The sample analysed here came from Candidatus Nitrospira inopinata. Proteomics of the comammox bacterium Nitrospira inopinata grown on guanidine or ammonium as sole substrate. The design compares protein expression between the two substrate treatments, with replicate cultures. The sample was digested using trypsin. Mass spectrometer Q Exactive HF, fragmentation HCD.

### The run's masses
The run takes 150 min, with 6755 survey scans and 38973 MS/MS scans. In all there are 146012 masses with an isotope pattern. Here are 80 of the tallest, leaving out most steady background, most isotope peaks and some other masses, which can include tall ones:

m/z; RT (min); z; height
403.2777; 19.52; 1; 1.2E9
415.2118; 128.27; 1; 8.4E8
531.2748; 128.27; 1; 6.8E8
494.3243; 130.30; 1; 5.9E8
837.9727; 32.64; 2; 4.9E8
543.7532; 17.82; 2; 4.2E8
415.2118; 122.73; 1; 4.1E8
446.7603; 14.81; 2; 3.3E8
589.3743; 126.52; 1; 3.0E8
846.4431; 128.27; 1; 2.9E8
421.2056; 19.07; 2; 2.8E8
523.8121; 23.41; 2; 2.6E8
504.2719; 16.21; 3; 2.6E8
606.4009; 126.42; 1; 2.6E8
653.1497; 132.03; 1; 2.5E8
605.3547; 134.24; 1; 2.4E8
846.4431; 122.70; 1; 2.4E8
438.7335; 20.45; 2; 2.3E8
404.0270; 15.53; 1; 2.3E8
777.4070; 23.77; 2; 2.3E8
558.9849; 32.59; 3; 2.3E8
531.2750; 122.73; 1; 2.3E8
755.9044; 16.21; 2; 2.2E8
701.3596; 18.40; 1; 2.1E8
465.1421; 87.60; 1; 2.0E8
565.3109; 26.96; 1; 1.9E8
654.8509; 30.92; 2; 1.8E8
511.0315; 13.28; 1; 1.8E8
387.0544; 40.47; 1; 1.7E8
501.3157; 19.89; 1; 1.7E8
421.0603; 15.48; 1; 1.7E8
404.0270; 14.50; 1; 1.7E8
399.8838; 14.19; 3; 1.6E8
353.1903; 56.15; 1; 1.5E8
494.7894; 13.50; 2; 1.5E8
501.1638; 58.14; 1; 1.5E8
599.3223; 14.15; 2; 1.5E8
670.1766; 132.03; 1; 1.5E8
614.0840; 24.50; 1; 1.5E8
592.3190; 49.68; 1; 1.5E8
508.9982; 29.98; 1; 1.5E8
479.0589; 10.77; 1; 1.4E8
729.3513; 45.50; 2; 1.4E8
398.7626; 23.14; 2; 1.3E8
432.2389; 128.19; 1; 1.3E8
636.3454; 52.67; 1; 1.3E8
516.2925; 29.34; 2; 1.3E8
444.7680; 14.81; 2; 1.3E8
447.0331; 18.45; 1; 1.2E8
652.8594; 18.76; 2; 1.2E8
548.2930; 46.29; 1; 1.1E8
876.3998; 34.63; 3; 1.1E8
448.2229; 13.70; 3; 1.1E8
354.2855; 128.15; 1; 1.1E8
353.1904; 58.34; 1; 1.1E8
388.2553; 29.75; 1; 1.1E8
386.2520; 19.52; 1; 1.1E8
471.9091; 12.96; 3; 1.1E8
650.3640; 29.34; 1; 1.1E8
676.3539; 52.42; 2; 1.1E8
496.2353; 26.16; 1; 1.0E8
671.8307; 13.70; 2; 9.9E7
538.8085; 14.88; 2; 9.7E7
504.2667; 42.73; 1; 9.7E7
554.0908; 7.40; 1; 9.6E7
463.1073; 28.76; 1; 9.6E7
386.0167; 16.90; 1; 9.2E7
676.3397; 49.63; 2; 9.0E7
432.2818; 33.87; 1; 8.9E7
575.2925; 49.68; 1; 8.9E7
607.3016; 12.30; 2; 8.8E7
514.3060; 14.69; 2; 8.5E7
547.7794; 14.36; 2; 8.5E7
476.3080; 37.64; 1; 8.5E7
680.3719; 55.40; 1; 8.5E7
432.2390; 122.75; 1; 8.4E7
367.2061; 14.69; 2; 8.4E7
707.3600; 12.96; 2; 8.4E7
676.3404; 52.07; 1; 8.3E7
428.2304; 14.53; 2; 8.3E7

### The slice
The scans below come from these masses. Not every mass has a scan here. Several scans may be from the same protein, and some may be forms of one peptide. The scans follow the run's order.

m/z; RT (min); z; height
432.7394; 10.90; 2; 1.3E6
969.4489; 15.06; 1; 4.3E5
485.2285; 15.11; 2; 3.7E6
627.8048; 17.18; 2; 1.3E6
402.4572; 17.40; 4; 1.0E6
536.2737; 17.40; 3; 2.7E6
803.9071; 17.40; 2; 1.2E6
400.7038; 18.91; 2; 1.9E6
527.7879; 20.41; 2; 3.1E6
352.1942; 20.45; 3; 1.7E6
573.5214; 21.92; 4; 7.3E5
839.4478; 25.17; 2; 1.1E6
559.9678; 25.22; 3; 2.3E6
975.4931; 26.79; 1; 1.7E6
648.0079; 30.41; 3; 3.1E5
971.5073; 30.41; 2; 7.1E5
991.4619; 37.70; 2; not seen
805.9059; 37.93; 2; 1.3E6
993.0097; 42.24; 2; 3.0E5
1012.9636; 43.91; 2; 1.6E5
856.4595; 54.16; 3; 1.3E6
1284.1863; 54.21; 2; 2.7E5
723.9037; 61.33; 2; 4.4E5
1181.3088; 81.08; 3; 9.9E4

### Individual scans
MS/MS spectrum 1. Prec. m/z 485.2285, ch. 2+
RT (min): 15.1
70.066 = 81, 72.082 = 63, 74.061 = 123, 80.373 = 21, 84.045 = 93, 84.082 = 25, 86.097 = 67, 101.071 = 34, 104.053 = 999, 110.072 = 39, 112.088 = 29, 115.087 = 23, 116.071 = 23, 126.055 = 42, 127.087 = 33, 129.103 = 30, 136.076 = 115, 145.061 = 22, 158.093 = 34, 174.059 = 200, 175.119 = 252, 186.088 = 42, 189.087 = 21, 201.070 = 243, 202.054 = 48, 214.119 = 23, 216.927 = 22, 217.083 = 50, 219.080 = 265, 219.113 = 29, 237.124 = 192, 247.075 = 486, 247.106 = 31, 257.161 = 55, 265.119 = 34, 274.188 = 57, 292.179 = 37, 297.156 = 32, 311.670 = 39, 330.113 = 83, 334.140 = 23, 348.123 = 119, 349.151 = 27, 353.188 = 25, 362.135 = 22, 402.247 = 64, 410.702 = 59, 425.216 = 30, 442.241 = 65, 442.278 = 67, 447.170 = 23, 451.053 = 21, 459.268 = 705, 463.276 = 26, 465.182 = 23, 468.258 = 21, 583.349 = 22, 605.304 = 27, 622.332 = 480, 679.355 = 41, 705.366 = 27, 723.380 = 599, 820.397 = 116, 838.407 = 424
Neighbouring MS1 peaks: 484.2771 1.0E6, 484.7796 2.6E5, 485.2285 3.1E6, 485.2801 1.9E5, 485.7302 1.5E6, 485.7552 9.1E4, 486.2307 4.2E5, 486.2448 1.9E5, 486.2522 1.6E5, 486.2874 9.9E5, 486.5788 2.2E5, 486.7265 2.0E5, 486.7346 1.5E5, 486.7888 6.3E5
Assignments: 175.12: y1, 274.19: y2, 402.25: y3, 459.27: y4, 622.33: y5, 311.67: y5++, 723.38: y6, 838.41: y7, 247.08: b2, 348.12: b3, 158.09: y1-NH3, 257.16: y2-NH3, 442.24: y4-NH3, 605.30: y5-NH3, 705.37: y6-H2O, 353.19: y6-H2O++, 820.40: y7-H2O, 410.70: y7-H2O++, 330.11: b3-H2O, 219.08: a2, 186.09: int. GQ, 189.09: int. DT-CO, 217.08: int. DT, 237.12: int. TY-CO, 247.11: int. TY-H2O, 265.12: int. TY, 349.15: int. YGQ, 72.08: immonium V, 74.06: immonium T, 84.05: immonium Q-NH3, 101.07: immonium Q, 104.05: immonium M, 112.09: immonium R-NH3, 136.08: immonium Y
Top candidate: MDTYGQVR, probability 0.99
From: Putative Aminomethyltransferase (NITINOP_1918, A0A0S4KUS6, Candidatus Nitrospira)

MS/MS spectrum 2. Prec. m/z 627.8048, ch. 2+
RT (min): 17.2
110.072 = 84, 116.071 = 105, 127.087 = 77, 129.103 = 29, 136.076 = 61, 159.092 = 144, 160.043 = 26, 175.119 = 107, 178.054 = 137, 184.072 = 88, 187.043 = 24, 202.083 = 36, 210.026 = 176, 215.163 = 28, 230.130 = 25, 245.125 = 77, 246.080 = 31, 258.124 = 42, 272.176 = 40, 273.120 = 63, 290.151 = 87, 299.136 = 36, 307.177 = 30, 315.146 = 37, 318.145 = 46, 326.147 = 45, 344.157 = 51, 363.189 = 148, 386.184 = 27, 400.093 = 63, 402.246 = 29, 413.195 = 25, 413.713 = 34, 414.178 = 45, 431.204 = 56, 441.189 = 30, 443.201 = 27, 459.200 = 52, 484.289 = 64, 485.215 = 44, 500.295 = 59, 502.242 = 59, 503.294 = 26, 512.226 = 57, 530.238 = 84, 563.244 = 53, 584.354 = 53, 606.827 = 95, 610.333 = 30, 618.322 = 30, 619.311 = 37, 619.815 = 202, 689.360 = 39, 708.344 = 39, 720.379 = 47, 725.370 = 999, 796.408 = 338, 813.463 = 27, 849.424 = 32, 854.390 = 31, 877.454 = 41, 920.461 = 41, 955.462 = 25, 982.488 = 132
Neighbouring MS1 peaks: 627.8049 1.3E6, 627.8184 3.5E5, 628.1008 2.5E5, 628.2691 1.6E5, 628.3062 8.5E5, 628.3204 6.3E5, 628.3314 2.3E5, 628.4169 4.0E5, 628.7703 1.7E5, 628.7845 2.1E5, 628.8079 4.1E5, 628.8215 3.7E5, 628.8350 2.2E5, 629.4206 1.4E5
Assignments: 175.12: y1, 272.18: y2, 725.37: y8, 363.19: y8++, 796.41: y9, 982.49: y10, 202.08: b3, 273.12: b4, 459.20: b5, 530.24: b6, 708.34: y8-NH3, 184.07: b3-H2O, 441.19: b5-H2O, 512.23: b6-H2O, 245.13: a4, 431.20: a5, 502.24: a6, 230.13: int. AW-CO, 258.12: int. AW, 315.15: int. GAW, 386.18: int. GAWA, 159.09: immonium W
Top candidate: GSGAWAPGGGQGPR, probability 0.90
From: Carbamoyl phosphate synthase small chain (carA, A0A0S4KWV9, Candidatus Nitrospira)

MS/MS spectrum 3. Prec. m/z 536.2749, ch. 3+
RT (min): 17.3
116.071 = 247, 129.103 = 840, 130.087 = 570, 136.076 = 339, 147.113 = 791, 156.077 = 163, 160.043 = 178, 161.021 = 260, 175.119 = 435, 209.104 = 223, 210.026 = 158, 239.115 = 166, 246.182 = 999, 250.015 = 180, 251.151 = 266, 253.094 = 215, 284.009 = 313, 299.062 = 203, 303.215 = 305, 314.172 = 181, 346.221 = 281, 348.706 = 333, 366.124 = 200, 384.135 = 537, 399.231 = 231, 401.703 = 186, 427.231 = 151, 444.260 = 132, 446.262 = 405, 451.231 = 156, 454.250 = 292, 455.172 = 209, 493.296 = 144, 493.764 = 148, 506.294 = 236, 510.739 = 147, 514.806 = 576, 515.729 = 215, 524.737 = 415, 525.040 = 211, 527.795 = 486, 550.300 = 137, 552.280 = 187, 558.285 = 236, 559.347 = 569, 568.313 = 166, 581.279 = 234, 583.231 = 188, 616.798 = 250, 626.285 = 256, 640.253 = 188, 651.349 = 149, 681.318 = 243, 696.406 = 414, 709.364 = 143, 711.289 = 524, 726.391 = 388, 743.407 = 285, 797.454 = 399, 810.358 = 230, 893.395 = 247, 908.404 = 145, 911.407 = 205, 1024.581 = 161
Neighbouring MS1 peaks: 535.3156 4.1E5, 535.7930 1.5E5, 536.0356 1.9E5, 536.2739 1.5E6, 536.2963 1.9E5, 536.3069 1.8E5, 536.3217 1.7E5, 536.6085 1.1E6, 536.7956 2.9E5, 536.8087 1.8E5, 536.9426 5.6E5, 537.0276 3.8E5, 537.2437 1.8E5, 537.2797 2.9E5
Assignments: 147.11: y1, 246.18: y2, 446.26: y4, 559.35: y5, 696.41: y6, 348.71: y6++, 797.45: y7, 399.23: y7++, 1024.58: y10, 454.25: y13+++, 384.14: b3, 455.17: b4, 583.23: b5, 640.25: b6, 711.29: b7, 810.36: b8, 911.41: b9, 524.74: b10++, 581.28: b11++, 616.80: b12++, 681.32: b13++, 129.10: y1-H2O, 130.09: y1-NH3, 568.31: y11-NH3++, 366.12: b3-H2O, 893.40: b9-H2O, 515.73: b10-H2O++, 209.10: int. HA, 239.12: int. TH, 251.15: int. HL, 253.09: int. DH, 314.17: int. LAE, 451.23: int. HLAE
Top candidate: MDHAQGAVTHLAEVK, probability 0.99
From: Metal-binding protein SmbP (smbP, A0A0S4KVU2, Candidatus Nitrospira)

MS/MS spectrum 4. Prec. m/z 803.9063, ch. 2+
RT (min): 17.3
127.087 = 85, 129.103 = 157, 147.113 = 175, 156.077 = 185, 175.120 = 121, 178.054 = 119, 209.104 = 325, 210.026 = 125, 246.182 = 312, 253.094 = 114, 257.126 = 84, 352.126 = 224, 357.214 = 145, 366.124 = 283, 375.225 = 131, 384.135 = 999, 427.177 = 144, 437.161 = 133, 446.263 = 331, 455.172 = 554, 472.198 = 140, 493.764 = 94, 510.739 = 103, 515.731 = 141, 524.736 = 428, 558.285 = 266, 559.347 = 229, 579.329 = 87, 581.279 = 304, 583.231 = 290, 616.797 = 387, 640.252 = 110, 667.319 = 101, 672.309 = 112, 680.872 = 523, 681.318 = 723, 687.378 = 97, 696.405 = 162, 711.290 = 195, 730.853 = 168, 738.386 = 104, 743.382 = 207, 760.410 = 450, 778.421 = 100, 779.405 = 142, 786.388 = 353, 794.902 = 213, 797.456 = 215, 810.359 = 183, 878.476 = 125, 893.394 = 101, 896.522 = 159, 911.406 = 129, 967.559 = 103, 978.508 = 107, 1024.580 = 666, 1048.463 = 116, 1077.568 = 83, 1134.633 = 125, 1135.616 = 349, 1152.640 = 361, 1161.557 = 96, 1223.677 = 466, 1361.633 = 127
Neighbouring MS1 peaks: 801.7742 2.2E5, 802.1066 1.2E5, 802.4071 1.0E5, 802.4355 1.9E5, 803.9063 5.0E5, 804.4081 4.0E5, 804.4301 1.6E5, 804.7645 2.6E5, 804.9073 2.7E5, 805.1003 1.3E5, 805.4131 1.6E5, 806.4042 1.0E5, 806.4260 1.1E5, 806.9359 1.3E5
Same neutral mass as scan 3, at another charge and at about the same time. Recurring here: scan 3's b13++, y1, y2, y4, y5, y6, y7 and y10.
Assignments: 147.11: y1, 246.18: y2, 375.23: y3, 446.26: y4, 559.35: y5, 696.41: y6, 797.46: y7, 896.52: y8, 967.56: y9, 1024.58: y10, 1152.64: y11, 1223.68: y12, 680.87: y13++, 738.39: y14++, 384.14: b3, 455.17: b4, 583.23: b5, 640.25: b6, 711.29: b7, 810.36: b8, 911.41: b9, 1048.46: b10, 524.74: b10++, 1161.56: b11, 581.28: b11++, 616.80: b12++, 1361.63: b13, 681.32: b13++, 730.85: b14++, 129.10: y1-H2O, 357.21: y3-H2O, 1134.63: y11-H2O, 1135.62: y11-NH3, 366.12: b3-H2O, 437.16: b4-H2O, 893.39: b9-H2O, 515.73: b10-H2O++, 672.31: b13-H2O++, 427.18: a4, 794.90: precursor-H2O++, 209.10: int. HA, 253.09: int. DH, 257.13: int. AQG
Top candidate: MDHAQGAVTHLAEVK, probability 0.99
From: Metal-binding protein SmbP (smbP, A0A0S4KVU2, Candidatus Nitrospira)

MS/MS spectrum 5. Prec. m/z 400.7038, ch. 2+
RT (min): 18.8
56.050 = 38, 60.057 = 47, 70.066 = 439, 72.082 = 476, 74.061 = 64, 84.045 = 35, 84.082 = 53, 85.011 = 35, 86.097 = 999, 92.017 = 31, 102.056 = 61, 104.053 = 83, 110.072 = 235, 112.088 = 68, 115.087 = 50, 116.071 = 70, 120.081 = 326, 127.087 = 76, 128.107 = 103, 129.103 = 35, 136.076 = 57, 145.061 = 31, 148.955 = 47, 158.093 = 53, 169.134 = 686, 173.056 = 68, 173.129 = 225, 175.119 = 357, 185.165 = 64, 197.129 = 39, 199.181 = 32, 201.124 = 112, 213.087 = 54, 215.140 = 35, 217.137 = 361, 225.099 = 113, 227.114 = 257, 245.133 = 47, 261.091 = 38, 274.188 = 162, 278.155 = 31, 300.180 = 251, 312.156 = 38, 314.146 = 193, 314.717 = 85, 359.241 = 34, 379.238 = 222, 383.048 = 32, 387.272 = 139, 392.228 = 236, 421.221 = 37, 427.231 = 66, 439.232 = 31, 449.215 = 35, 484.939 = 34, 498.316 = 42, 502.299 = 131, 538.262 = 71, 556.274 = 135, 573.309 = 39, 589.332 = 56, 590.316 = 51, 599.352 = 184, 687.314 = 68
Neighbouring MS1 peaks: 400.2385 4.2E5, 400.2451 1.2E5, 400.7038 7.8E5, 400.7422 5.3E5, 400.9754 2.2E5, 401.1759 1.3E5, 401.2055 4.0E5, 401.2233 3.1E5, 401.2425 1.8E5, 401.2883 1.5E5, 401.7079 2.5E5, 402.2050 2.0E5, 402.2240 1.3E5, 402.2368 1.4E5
Assignments: 227.11: y2, 314.15: y3, 427.23: y4, 556.27: y5, 687.31: y6, 245.13: b2, 538.26: y5-H2O, 217.14: a2, 84.05: immonium E-H2O, 86.10: immonium L/I, 102.06: immonium E, 104.05: immonium M, 110.07: immonium H
Top candidate: LMEISHA, probability 0.98
From: Carbamoyl phosphate synthase small chain (carA, A0A0S4KWV9, Candidatus Nitrospira)

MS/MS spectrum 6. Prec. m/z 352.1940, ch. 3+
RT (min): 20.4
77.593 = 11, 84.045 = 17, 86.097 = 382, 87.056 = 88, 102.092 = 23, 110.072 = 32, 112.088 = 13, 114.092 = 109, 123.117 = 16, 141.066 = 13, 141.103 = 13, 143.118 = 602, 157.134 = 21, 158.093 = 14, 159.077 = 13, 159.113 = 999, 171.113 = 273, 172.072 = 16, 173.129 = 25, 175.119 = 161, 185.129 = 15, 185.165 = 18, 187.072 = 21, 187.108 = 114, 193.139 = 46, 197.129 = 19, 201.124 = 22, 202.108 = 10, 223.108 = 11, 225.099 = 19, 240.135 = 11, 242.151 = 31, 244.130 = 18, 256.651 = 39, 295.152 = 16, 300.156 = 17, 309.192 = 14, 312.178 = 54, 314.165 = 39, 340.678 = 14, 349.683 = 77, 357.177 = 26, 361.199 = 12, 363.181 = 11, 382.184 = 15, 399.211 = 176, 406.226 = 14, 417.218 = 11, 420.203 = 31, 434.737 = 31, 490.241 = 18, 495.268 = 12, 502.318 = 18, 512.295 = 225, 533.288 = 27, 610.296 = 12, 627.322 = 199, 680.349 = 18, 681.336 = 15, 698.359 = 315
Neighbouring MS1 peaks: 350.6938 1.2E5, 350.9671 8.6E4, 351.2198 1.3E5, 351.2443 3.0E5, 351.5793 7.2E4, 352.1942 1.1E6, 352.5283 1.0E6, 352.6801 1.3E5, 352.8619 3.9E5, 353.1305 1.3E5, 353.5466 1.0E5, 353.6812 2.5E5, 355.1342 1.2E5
Assignments: 175.12: y1, 312.18: y2, 399.21: y3, 512.30: y4, 256.65: y4++, 627.32: y5, 314.17: y5++, 698.36: y6, 349.68: y6++, 406.23: y7++, 434.74: y8++, 187.11: b2, 244.13: b3, 158.09: y1-NH3, 295.15: y2-NH3, 382.18: y3-NH3, 495.27: y4-NH3, 610.30: y5-NH3, 680.35: y6-H2O, 681.34: y6-NH3, 340.68: y6-H2O++, 159.11: a2, 143.12: int. GL-CO, 157.13: int. LA-CO, 159.08: int. AD-CO, 171.11: int. GL, 173.13: int. LS-CO, 185.13: int. LA, 187.07: int. AD, 201.12: int. LS, 225.10: int. SH, 242.15: int. GLA, 300.16: int. LAD, 357.18: int. GLAD, 86.10: immonium L/I, 110.07: immonium H, 112.09: immonium R-NH3
Top candidate: SVGLADLSHR, probability 0.99
From: Putative Aminomethyltransferase (NITINOP_1918, A0A0S4KUS6, Candidatus Nitrospira)

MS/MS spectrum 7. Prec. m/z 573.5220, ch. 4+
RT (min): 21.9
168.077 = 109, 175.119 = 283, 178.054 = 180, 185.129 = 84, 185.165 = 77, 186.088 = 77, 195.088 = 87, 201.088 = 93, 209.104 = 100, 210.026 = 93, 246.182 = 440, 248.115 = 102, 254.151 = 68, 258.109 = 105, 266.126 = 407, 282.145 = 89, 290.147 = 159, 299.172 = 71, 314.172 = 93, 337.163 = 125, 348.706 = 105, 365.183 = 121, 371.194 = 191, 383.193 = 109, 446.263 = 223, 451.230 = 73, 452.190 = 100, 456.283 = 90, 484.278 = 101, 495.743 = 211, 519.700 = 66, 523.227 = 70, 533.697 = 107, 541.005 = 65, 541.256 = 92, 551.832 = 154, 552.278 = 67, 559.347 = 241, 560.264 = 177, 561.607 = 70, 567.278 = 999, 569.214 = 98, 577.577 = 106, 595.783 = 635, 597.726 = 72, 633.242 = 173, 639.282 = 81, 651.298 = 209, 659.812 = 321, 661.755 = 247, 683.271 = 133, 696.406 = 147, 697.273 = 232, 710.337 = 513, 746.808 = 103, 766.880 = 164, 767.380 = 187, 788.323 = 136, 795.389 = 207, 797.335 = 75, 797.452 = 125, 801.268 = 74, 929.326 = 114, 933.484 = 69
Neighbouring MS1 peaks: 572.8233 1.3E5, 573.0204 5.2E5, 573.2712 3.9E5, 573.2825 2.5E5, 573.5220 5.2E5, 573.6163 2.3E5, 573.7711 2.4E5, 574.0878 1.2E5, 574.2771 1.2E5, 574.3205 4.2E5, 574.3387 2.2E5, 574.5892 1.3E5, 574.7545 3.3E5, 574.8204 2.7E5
Assignments: 246.18: y2, 446.26: y4, 559.35: y5, 696.41: y6, 348.71: y6++, 797.45: y7, 484.28: y9++, 541.01: y20++++, 266.13: b3, 337.16: b4, 452.19: b5, 523.23: b6, 929.33: b9, 533.70: b10++, 569.21: b11++, 633.24: b12++, 661.76: b13++, 697.27: b14++, 746.81: b15++, 797.34: b16++, 577.58: b17+++, 795.39: y15-NH3++, 248.12: b3-H2O, 788.32: b16-H2O++, 258.11: int. ADA, 314.17: int. LAE, 451.23: int. HLAE, 541.26: y20++++ isotope
Top candidate: AGHADAC[Carbamidomethyl]MDHAQGAVTHLAEVK with an M+2 precursor, probability 0.99
From: Metal-binding protein SmbP (smbP, A0A0S4KVU2, Candidatus Nitrospira)

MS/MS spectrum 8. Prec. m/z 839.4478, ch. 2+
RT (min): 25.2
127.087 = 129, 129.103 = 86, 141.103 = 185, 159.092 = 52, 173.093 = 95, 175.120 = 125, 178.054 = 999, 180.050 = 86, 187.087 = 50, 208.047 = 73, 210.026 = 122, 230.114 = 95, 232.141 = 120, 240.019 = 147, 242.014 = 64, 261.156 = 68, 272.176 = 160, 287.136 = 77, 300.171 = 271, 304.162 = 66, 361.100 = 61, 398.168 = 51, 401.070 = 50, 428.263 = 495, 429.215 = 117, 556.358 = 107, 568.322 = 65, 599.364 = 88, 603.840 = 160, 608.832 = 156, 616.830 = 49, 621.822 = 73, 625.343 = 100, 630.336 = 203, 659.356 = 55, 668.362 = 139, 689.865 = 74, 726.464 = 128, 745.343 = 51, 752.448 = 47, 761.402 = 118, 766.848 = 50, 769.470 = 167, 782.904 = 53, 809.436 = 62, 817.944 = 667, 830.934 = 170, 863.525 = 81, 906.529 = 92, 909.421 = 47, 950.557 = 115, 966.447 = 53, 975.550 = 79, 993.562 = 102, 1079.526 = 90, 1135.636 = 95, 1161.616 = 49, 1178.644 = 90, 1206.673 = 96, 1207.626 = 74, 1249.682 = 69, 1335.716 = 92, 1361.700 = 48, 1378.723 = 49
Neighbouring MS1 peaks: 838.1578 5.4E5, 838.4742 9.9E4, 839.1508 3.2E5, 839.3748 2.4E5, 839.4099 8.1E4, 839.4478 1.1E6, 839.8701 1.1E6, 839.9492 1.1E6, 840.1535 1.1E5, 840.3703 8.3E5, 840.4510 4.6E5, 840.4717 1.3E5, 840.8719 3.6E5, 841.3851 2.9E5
Assignments: 175.12: y1, 232.14: y2, 428.26: y4, 599.36: y5, 769.47: y7, 906.53: y8, 993.56: y9, 1178.64: y11, 1249.68: y12, 625.34: y12++, 1378.72: y13, 689.87: y13++, 782.90: y14++, 300.17: b2, 429.22: b3, 909.42: b8, 966.45: b9, 1079.53: b10, 752.45: y7-NH3, 975.55: y9-H2O, 1161.62: y11-NH3, 616.83: y12-NH3++, 1361.70: y13-NH3, 272.18: a2, 830.93: precursor-NH3++, 159.09: immonium W
Top candidate: LWEAGQSHGIK[Carbamyl]PVGR, probability 0.90
From: Putative Aminomethyltransferase (NITINOP_1918, A0A0S4KUS6, Candidatus Nitrospira)

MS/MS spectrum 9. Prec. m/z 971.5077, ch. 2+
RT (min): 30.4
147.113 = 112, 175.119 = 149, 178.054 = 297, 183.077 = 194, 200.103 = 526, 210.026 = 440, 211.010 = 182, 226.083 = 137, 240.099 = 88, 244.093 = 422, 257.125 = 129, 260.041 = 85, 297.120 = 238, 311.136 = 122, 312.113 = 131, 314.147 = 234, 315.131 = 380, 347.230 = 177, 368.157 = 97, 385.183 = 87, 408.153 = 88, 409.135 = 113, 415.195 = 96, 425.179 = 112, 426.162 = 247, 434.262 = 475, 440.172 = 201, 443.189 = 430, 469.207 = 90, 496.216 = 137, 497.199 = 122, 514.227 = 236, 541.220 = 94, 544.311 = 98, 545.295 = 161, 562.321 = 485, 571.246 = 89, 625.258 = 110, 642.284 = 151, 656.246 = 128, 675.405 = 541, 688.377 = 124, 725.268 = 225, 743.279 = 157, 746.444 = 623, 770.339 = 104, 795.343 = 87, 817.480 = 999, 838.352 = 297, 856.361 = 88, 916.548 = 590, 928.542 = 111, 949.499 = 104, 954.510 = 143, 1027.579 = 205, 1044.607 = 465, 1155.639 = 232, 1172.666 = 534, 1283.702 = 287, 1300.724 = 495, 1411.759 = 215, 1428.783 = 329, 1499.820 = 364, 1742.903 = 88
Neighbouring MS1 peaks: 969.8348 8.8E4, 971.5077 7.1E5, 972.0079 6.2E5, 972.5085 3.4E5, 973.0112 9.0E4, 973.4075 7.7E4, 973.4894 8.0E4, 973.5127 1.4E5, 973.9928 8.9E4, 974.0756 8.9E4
Assignments: 147.11: y1, 347.23: y3, 434.26: y4, 562.32: y5, 675.41: y6, 746.44: y7, 817.48: y8, 916.55: y9, 1044.61: y10, 1172.67: y11, 1300.72: y12, 1428.78: y13, 1499.82: y14, 1742.90: y16, 200.10: b2, 314.15: b3, 443.19: b4, 514.23: b5, 642.28: b6, 770.34: b7, 544.31: y5-H2O, 545.30: y5-NH3, 1027.58: y10-NH3, 1155.64: y11-NH3, 1283.70: y12-NH3, 1411.76: y13-NH3, 183.08: b2-NH3, 297.12: b3-NH3, 425.18: b4-H2O, 426.16: b4-NH3, 496.22: b5-H2O, 497.20: b5-NH3, 625.26: b6-NH3, 415.20: a4, 226.08: int. NE-H2O, 244.09: int. NE, 257.13: int. QQ, 315.13: int. NEA, 385.18: int. QQQ
Top candidate: AQNEAQQQQVAALQSSLK, probability 0.99
From: Outer membrane protein OprM (oprM, A0A0S4KS28, Candidatus Nitrospira)

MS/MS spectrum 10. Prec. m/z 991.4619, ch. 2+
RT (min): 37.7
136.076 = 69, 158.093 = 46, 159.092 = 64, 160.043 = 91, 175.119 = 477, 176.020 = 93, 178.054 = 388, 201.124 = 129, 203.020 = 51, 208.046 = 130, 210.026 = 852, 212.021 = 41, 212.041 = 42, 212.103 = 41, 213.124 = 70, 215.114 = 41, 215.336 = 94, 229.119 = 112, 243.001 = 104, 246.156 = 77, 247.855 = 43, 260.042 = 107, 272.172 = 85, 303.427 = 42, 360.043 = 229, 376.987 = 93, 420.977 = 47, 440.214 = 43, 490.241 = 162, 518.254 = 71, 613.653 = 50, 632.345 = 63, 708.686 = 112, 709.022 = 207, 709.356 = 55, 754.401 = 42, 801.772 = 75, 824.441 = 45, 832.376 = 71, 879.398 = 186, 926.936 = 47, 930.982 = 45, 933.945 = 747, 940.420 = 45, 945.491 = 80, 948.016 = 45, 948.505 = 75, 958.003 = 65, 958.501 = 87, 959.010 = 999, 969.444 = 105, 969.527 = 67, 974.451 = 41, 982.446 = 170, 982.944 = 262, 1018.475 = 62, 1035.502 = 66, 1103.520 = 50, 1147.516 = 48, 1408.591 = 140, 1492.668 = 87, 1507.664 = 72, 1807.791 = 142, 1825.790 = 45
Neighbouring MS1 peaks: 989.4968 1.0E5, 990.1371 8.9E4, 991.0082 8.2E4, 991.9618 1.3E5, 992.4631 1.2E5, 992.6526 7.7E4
Assignments: 175.12: y1, 490.24: y3, 879.40: y6, 1035.50: y7, 933.95: y15++, 229.12: b2, 1103.52: b10, 1492.67: b13, 1807.79: b15, 158.09: y1-NH3, 1018.48: y7-NH3, 1147.52: y8-NH3, 1408.59: y10-NH3, 1507.66: y11-NH3, 440.21: b5-H2O, 201.12: a2, 982.45: precursor-H2O++, 982.94: precursor-NH3++, 136.08: immonium Y, 159.09: immonium W
Top candidate: DLAGTVTC[Carbamidomethyl]ERPYEWER, probability 0.90
From: Carbamoyl phosphate synthase small chain (carA, A0A0S4KWV9, Candidatus Nitrospira)

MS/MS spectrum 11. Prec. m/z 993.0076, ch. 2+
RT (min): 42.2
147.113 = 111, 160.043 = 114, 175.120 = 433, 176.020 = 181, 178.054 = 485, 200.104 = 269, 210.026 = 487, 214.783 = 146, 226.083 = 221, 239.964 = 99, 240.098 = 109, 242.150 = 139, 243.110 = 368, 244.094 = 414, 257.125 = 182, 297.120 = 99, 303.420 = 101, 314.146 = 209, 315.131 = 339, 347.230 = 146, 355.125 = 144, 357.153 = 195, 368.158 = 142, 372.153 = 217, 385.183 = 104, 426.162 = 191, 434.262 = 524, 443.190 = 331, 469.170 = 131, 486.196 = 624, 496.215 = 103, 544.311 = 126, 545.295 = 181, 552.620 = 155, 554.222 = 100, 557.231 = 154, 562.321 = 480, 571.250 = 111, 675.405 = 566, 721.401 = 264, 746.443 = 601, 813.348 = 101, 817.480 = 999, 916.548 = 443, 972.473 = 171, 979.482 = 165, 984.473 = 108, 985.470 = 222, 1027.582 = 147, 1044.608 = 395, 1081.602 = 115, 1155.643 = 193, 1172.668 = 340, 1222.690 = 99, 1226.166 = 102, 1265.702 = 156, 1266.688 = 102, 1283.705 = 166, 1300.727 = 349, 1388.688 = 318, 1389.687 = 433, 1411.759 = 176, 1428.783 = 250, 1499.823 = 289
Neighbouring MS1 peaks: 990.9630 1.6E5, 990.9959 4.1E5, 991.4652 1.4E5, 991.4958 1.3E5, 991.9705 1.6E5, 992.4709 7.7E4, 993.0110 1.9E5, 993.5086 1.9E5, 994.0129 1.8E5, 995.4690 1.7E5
Relative to scan 9, the neutral mass is about 43.00 Da heavier. Shared peaks include scan 9's y7, y8, y9, y10, y11, y12, y13 and y14. Moved by the same mass: scan 9's b2 to 243.11, b3 to 357.15, b4 to 486.20, b5 to 557.23, b7 to 813.35.
Assignments: 147.11: y1, 347.23: y3, 434.26: y4, 562.32: y5, 675.41: y6, 746.44: y7, 817.48: y8, 916.55: y9, 1044.61: y10, 1172.67: y11, 1300.73: y12, 1428.78: y13, 1499.82: y14, 243.11: b2, 357.15: b3, 486.20: b4, 557.23: b5, 813.35: b7, 544.31: y5-H2O, 545.30: y5-NH3, 1027.58: y10-NH3, 1155.64: y11-NH3, 1283.71: y12-NH3, 1411.76: y13-NH3, 226.08: b2-NH3, 469.17: b4-NH3, 200.10: int. AQ, 242.15: int. LQ, 244.09: int. NE, 257.13: int. QQ, 297.12: int. NEA-H2O, 315.13: int. NEA, 372.15: int. QNE, 385.18: int. QQQ, 443.19: int. QNEA
Top candidate: [Carbamyl]-AQNEAQQQQVAALQSSLK, probability 0.60
From: Outer membrane protein OprM (oprM, A0A0S4KS28, Candidatus Nitrospira), if the peptide is right

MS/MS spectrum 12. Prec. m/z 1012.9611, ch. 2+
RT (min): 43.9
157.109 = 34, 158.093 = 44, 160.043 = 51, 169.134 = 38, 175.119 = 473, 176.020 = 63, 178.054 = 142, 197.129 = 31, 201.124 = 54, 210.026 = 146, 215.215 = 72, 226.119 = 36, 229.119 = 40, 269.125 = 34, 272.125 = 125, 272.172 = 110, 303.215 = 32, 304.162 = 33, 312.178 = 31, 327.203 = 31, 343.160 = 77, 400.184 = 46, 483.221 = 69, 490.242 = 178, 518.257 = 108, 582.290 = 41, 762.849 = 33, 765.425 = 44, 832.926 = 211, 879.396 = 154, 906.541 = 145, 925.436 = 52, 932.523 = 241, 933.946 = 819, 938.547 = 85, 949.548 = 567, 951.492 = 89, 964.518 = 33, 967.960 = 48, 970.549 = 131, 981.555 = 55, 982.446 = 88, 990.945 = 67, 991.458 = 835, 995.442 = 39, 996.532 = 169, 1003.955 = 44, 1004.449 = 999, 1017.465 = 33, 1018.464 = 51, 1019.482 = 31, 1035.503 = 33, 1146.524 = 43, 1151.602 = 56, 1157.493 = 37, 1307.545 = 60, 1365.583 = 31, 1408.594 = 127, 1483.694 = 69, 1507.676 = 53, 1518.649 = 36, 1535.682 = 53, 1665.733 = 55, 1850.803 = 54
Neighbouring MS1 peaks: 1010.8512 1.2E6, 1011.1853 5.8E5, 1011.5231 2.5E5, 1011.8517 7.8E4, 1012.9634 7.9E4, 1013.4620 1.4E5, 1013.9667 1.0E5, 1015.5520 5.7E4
Against scan 10, this peptide measures about 43.00 Da heavier. Shared peaks include that scan's y1, y3, y6, y7 and y15++. Shifted by that mass: that scan's b2 to 272.13, b10 to 1146.52, b13 to 1535.68, b15 to 1850.80.
Assignments: 175.12: y1, 304.16: y2, 490.24: y3, 879.40: y6, 1035.50: y7, 762.85: y11++, 933.95: y15++, 272.13: b2, 343.16: b3, 400.18: b4, 1146.52: b10, 1535.68: b13, 1850.80: b15, 157.11: y1-H2O, 158.09: y1-NH3, 1307.55: y9-NH3, 1408.59: y10-NH3, 1507.68: y11-NH3, 1665.73: y13-NH3, 925.44: y15-NH3++, 483.22: b5-H2O, 582.29: b6-H2O, 1518.65: b13-NH3, 1003.96: precursor-H2O++, 1004.45: precursor-NH3++, 201.12: int. TV
Top candidate: [Carbamyl]-DLAGTVTC[Carbamidomethyl]ERPYEWER, probability 0.80
From: Carbamoyl phosphate synthase small chain (carA, A0A0S4KWV9, Candidatus Nitrospira), if the peptide is right

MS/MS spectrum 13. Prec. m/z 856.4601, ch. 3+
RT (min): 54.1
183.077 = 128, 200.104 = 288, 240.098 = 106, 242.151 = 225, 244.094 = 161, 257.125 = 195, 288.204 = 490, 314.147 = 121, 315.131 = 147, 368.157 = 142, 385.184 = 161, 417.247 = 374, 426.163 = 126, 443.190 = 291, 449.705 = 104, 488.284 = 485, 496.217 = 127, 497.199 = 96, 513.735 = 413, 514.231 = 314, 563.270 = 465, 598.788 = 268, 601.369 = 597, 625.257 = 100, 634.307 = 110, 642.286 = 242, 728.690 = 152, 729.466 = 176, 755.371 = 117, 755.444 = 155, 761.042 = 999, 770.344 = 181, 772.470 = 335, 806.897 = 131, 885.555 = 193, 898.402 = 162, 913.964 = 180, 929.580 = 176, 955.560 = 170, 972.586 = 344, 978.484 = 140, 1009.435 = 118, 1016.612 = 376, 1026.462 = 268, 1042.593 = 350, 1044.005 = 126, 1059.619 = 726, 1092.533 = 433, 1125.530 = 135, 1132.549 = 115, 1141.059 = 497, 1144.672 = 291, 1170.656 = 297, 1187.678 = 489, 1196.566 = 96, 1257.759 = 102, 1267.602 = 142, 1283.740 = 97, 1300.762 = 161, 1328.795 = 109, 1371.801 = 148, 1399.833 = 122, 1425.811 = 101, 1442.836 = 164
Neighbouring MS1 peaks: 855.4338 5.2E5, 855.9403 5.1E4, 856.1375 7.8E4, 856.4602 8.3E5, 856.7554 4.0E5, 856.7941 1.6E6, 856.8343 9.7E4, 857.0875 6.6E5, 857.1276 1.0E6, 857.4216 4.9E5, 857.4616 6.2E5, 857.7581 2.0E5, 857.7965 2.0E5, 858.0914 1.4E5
Relative to scan 9, this peptide measures about 625.36 Da heavier. Shared peaks include scan 9's b2, b3, b4, b5, b6 and b7. Shifted by that mass: that scan's y1 to 772.47 (y6 here), y3 to 972.59 (y8 here), y4 to 1059.62 (y9 here), y5 to 1187.68 (y10 here), y6 to 1300.76 (y11 here).
Assignments: 288.20: y2, 417.25: y3, 488.28: y4, 601.37: y5, 772.47: y6, 885.56: y7, 972.59: y8, 1059.62: y9, 1187.68: y10, 1300.76: y11, 1371.80: y12, 1442.84: y13, 200.10: b2, 314.15: b3, 443.19: b4, 514.23: b5, 642.29: b6, 770.34: b7, 898.40: b8, 1026.46: b9, 1125.53: b10, 1196.57: b11, 1267.60: b12, 755.44: y6-NH3, 955.56: y8-NH3, 1042.59: y9-NH3, 1170.66: y10-NH3, 1283.74: y11-NH3, 1425.81: y13-NH3, 183.08: b2-NH3, 426.16: b4-NH3, 496.22: b5-H2O, 497.20: b5-NH3, 625.26: b6-NH3, 1009.44: b9-NH3, 242.15: int. LQ, 244.09: int. NE, 257.13: int. QQ, 315.13: int. NEA, 385.18: int. QQQ
Top candidate: AQNEAQQQQVAALQSSLK[Carbamyl]LAELR, probability 0.90
From: Outer membrane protein OprM (oprM, A0A0S4KS28, Candidatus Nitrospira)

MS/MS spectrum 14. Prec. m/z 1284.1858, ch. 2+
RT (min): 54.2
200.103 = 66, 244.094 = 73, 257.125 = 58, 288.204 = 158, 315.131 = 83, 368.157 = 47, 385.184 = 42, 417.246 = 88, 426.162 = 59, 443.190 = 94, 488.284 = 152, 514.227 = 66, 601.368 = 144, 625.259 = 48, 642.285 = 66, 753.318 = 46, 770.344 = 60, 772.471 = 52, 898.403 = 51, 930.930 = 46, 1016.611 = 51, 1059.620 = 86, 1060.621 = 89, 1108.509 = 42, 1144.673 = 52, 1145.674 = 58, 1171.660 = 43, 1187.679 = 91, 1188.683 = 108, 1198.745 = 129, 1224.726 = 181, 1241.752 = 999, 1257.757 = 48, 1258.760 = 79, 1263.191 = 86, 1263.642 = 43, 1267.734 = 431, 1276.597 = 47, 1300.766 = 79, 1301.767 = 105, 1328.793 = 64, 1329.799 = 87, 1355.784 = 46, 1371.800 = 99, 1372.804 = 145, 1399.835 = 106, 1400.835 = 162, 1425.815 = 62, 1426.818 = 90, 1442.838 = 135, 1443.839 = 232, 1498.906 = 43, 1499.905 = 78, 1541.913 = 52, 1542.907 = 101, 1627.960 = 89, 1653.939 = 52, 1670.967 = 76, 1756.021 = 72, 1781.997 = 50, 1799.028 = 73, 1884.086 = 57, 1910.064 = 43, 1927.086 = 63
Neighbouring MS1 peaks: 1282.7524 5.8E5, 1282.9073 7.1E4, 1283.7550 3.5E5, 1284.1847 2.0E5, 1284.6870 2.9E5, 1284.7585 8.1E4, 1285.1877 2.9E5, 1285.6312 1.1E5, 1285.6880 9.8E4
The same neutral mass as scan 13, in a different charge state and at about the same time. Shared peaks include scan 13's y4, y5, y6, y9, y10, y11, y12 and y13.
Assignments: 288.20: y2, 417.25: y3, 488.28: y4, 601.37: y5, 772.47: y6, 1059.62: y9, 1187.68: y10, 1300.77: y11, 1371.80: y12, 1442.84: y13, 1541.91: y14, 200.10: b2, 443.19: b4, 514.23: b5, 642.29: b6, 770.34: b7, 898.40: b8, 1425.82: y13-NH3, 426.16: b4-NH3, 625.26: b6-NH3, 753.32: b7-NH3, 1108.51: b10-NH3, 315.13: int. NEA, 385.18: int. QQQ, 1060.62: y9 isotope, 1188.68: y10 isotope, 1301.77: y11 isotope, 1372.80: y12 isotope, 1426.82: y13-NH3 isotope, 1443.84: y13 isotope
Top candidate: AQNEAQQQQVAALQSSLK[Carbamyl]LAELR, probability 0.90
From: Outer membrane protein OprM (oprM, A0A0S4KS28, Candidatus Nitrospira)

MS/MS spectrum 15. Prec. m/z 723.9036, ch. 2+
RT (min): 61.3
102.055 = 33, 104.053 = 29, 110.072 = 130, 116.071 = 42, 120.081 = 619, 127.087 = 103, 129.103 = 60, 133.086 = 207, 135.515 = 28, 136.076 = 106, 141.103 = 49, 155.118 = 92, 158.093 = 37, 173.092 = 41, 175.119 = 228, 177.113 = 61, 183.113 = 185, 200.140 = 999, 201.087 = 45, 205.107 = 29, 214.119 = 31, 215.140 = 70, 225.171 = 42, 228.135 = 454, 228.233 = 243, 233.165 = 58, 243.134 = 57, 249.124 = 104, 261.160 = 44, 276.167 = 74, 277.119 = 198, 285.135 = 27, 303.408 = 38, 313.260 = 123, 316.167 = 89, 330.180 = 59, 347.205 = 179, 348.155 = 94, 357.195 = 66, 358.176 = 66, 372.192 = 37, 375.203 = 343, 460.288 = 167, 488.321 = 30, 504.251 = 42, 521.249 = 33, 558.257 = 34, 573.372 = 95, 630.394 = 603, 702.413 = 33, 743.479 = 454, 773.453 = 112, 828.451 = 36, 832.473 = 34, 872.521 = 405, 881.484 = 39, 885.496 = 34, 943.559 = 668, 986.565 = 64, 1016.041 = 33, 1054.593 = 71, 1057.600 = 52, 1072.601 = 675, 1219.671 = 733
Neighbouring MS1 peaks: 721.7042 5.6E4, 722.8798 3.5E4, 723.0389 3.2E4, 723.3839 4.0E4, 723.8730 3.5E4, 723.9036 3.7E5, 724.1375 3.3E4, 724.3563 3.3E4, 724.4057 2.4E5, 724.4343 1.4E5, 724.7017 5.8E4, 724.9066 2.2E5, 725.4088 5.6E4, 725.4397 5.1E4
Assignments: 175.12: y1, 276.17: y2, 347.21: y3, 460.29: y4, 573.37: y5, 630.39: y6, 743.48: y7, 872.52: y8, 943.56: y9, 1072.60: y10, 1219.67: y11, 228.14: b2, 375.20: b3, 504.25: b4, 158.09: y1-NH3, 330.18: y3-NH3, 1054.59: y10-H2O, 357.20: b3-H2O, 358.18: b3-NH3, 558.26: b5-NH3, 200.14: a2, 173.09: int. AT, 201.09: int. EA, 215.14: int. EL-CO, 233.17: int. LF-CO, 243.13: int. EL, 249.12: int. FE-CO, 261.16: int. LF, 277.12: int. FE, 348.16: int. FEA, 102.06: immonium E, 120.08: immonium F
Top candidate: NLFEAELGLIATR, probability 0.99
From: Outer membrane protein OprM (oprM, A0A0S4KS28, Candidatus Nitrospira)

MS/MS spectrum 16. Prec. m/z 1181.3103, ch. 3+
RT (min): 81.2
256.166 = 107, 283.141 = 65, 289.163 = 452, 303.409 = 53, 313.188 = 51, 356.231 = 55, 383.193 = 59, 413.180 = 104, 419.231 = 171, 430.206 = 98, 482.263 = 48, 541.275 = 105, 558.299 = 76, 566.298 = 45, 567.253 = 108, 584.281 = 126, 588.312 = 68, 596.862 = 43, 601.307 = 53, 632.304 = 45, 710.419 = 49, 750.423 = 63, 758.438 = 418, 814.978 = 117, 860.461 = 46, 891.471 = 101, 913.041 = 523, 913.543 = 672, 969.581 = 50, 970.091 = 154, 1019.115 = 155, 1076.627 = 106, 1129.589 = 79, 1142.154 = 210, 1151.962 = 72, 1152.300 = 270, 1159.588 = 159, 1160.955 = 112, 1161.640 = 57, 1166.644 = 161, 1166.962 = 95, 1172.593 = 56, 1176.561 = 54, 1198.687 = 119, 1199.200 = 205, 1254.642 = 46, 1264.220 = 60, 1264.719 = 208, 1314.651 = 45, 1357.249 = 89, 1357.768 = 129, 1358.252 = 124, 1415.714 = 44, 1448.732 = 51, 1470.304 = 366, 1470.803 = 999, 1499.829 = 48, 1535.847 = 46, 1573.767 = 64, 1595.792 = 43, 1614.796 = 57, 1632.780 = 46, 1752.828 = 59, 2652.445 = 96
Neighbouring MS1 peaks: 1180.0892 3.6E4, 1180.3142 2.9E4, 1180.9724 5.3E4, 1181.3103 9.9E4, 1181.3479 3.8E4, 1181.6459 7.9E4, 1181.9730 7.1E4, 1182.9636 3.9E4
Assignments: no ion series assigned
Top candidate: none found

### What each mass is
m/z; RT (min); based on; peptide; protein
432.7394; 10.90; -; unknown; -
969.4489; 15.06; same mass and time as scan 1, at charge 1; MDTYGQVR; Putative Aminomethyltransferase (A0A0S4KUS6)
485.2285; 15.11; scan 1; MDTYGQVR; Putative Aminomethyltransferase (A0A0S4KUS6)
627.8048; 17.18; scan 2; GSGAWAPGGGQGPR; carA
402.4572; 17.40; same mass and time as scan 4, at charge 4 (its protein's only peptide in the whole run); MDHAQGAVTHLAEVK; smbP (rests on one peptide)
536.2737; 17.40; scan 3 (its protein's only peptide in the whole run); MDHAQGAVTHLAEVK; smbP (rests on one peptide)
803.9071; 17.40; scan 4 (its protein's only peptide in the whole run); MDHAQGAVTHLAEVK; smbP (rests on one peptide)
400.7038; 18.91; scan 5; LMEISHA; carA
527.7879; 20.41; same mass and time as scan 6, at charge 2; SVGLADLSHR; Putative Aminomethyltransferase (A0A0S4KUS6)
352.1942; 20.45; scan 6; SVGLADLSHR; Putative Aminomethyltransferase (A0A0S4KUS6)
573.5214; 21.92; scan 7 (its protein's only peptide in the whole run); AGHADAC[Carbamidomethyl]MDHAQGAVTHLAEVK with an M+2 precursor; smbP (rests on one peptide)
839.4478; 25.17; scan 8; LWEAGQSHGIK[Carbamyl]PVGR; Putative Aminomethyltransferase (A0A0S4KUS6)
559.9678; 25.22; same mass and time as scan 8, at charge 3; LWEAGQSHGIK[Carbamyl]PVGR; Putative Aminomethyltransferase (A0A0S4KUS6)
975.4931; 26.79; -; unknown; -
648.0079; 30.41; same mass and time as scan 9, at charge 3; AQNEAQQQQVAALQSSLK; oprM
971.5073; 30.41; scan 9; AQNEAQQQQVAALQSSLK; oprM
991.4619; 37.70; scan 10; DLAGTVTC[Carbamidomethyl]ERPYEWER; carA
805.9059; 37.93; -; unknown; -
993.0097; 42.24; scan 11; [Carbamyl]-AQNEAQQQQVAALQSSLK (uncertain); oprM, if the peptide is right
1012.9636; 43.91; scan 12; [Carbamyl]-DLAGTVTC[Carbamidomethyl]ERPYEWER (uncertain); carA, if the peptide is right
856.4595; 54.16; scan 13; AQNEAQQQQVAALQSSLK[Carbamyl]LAELR; oprM
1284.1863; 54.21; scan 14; AQNEAQQQQVAALQSSLK[Carbamyl]LAELR; oprM
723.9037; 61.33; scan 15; NLFEAELGLIATR; oprM
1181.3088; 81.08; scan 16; unknown; -

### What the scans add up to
- Scans 1, 6 and 8: 3 peptides of Putative Aminomethyltransferase (NITINOP_1918, A0A0S4KUS6, Candidatus Nitrospira). These scans cover residues 42-51, 210-224 and 275-282 of its 363 residues.
- Scans 2, 5 and 10: 3 peptides of Carbamoyl phosphate synthase small chain (carA, A0A0S4KWV9, Candidatus Nitrospira). These scans cover residues 155-184 and 386-392 of its 392 residues. Scan 12 may belong here too.
- Scans 3, 4 and 7: 2 peptides of Metal-binding protein SmbP (smbP, A0A0S4KVU2, Candidatus Nitrospira). These scans cover residues 94-115 of its 115 residues.
- Scans 9, 13, 14 and 15: 3 peptides of Outer membrane protein OprM (oprM, A0A0S4KS28, Candidatus Nitrospira). These scans cover residues 388-410 and 427-439 of its 472 residues. Scan 11 may belong here too.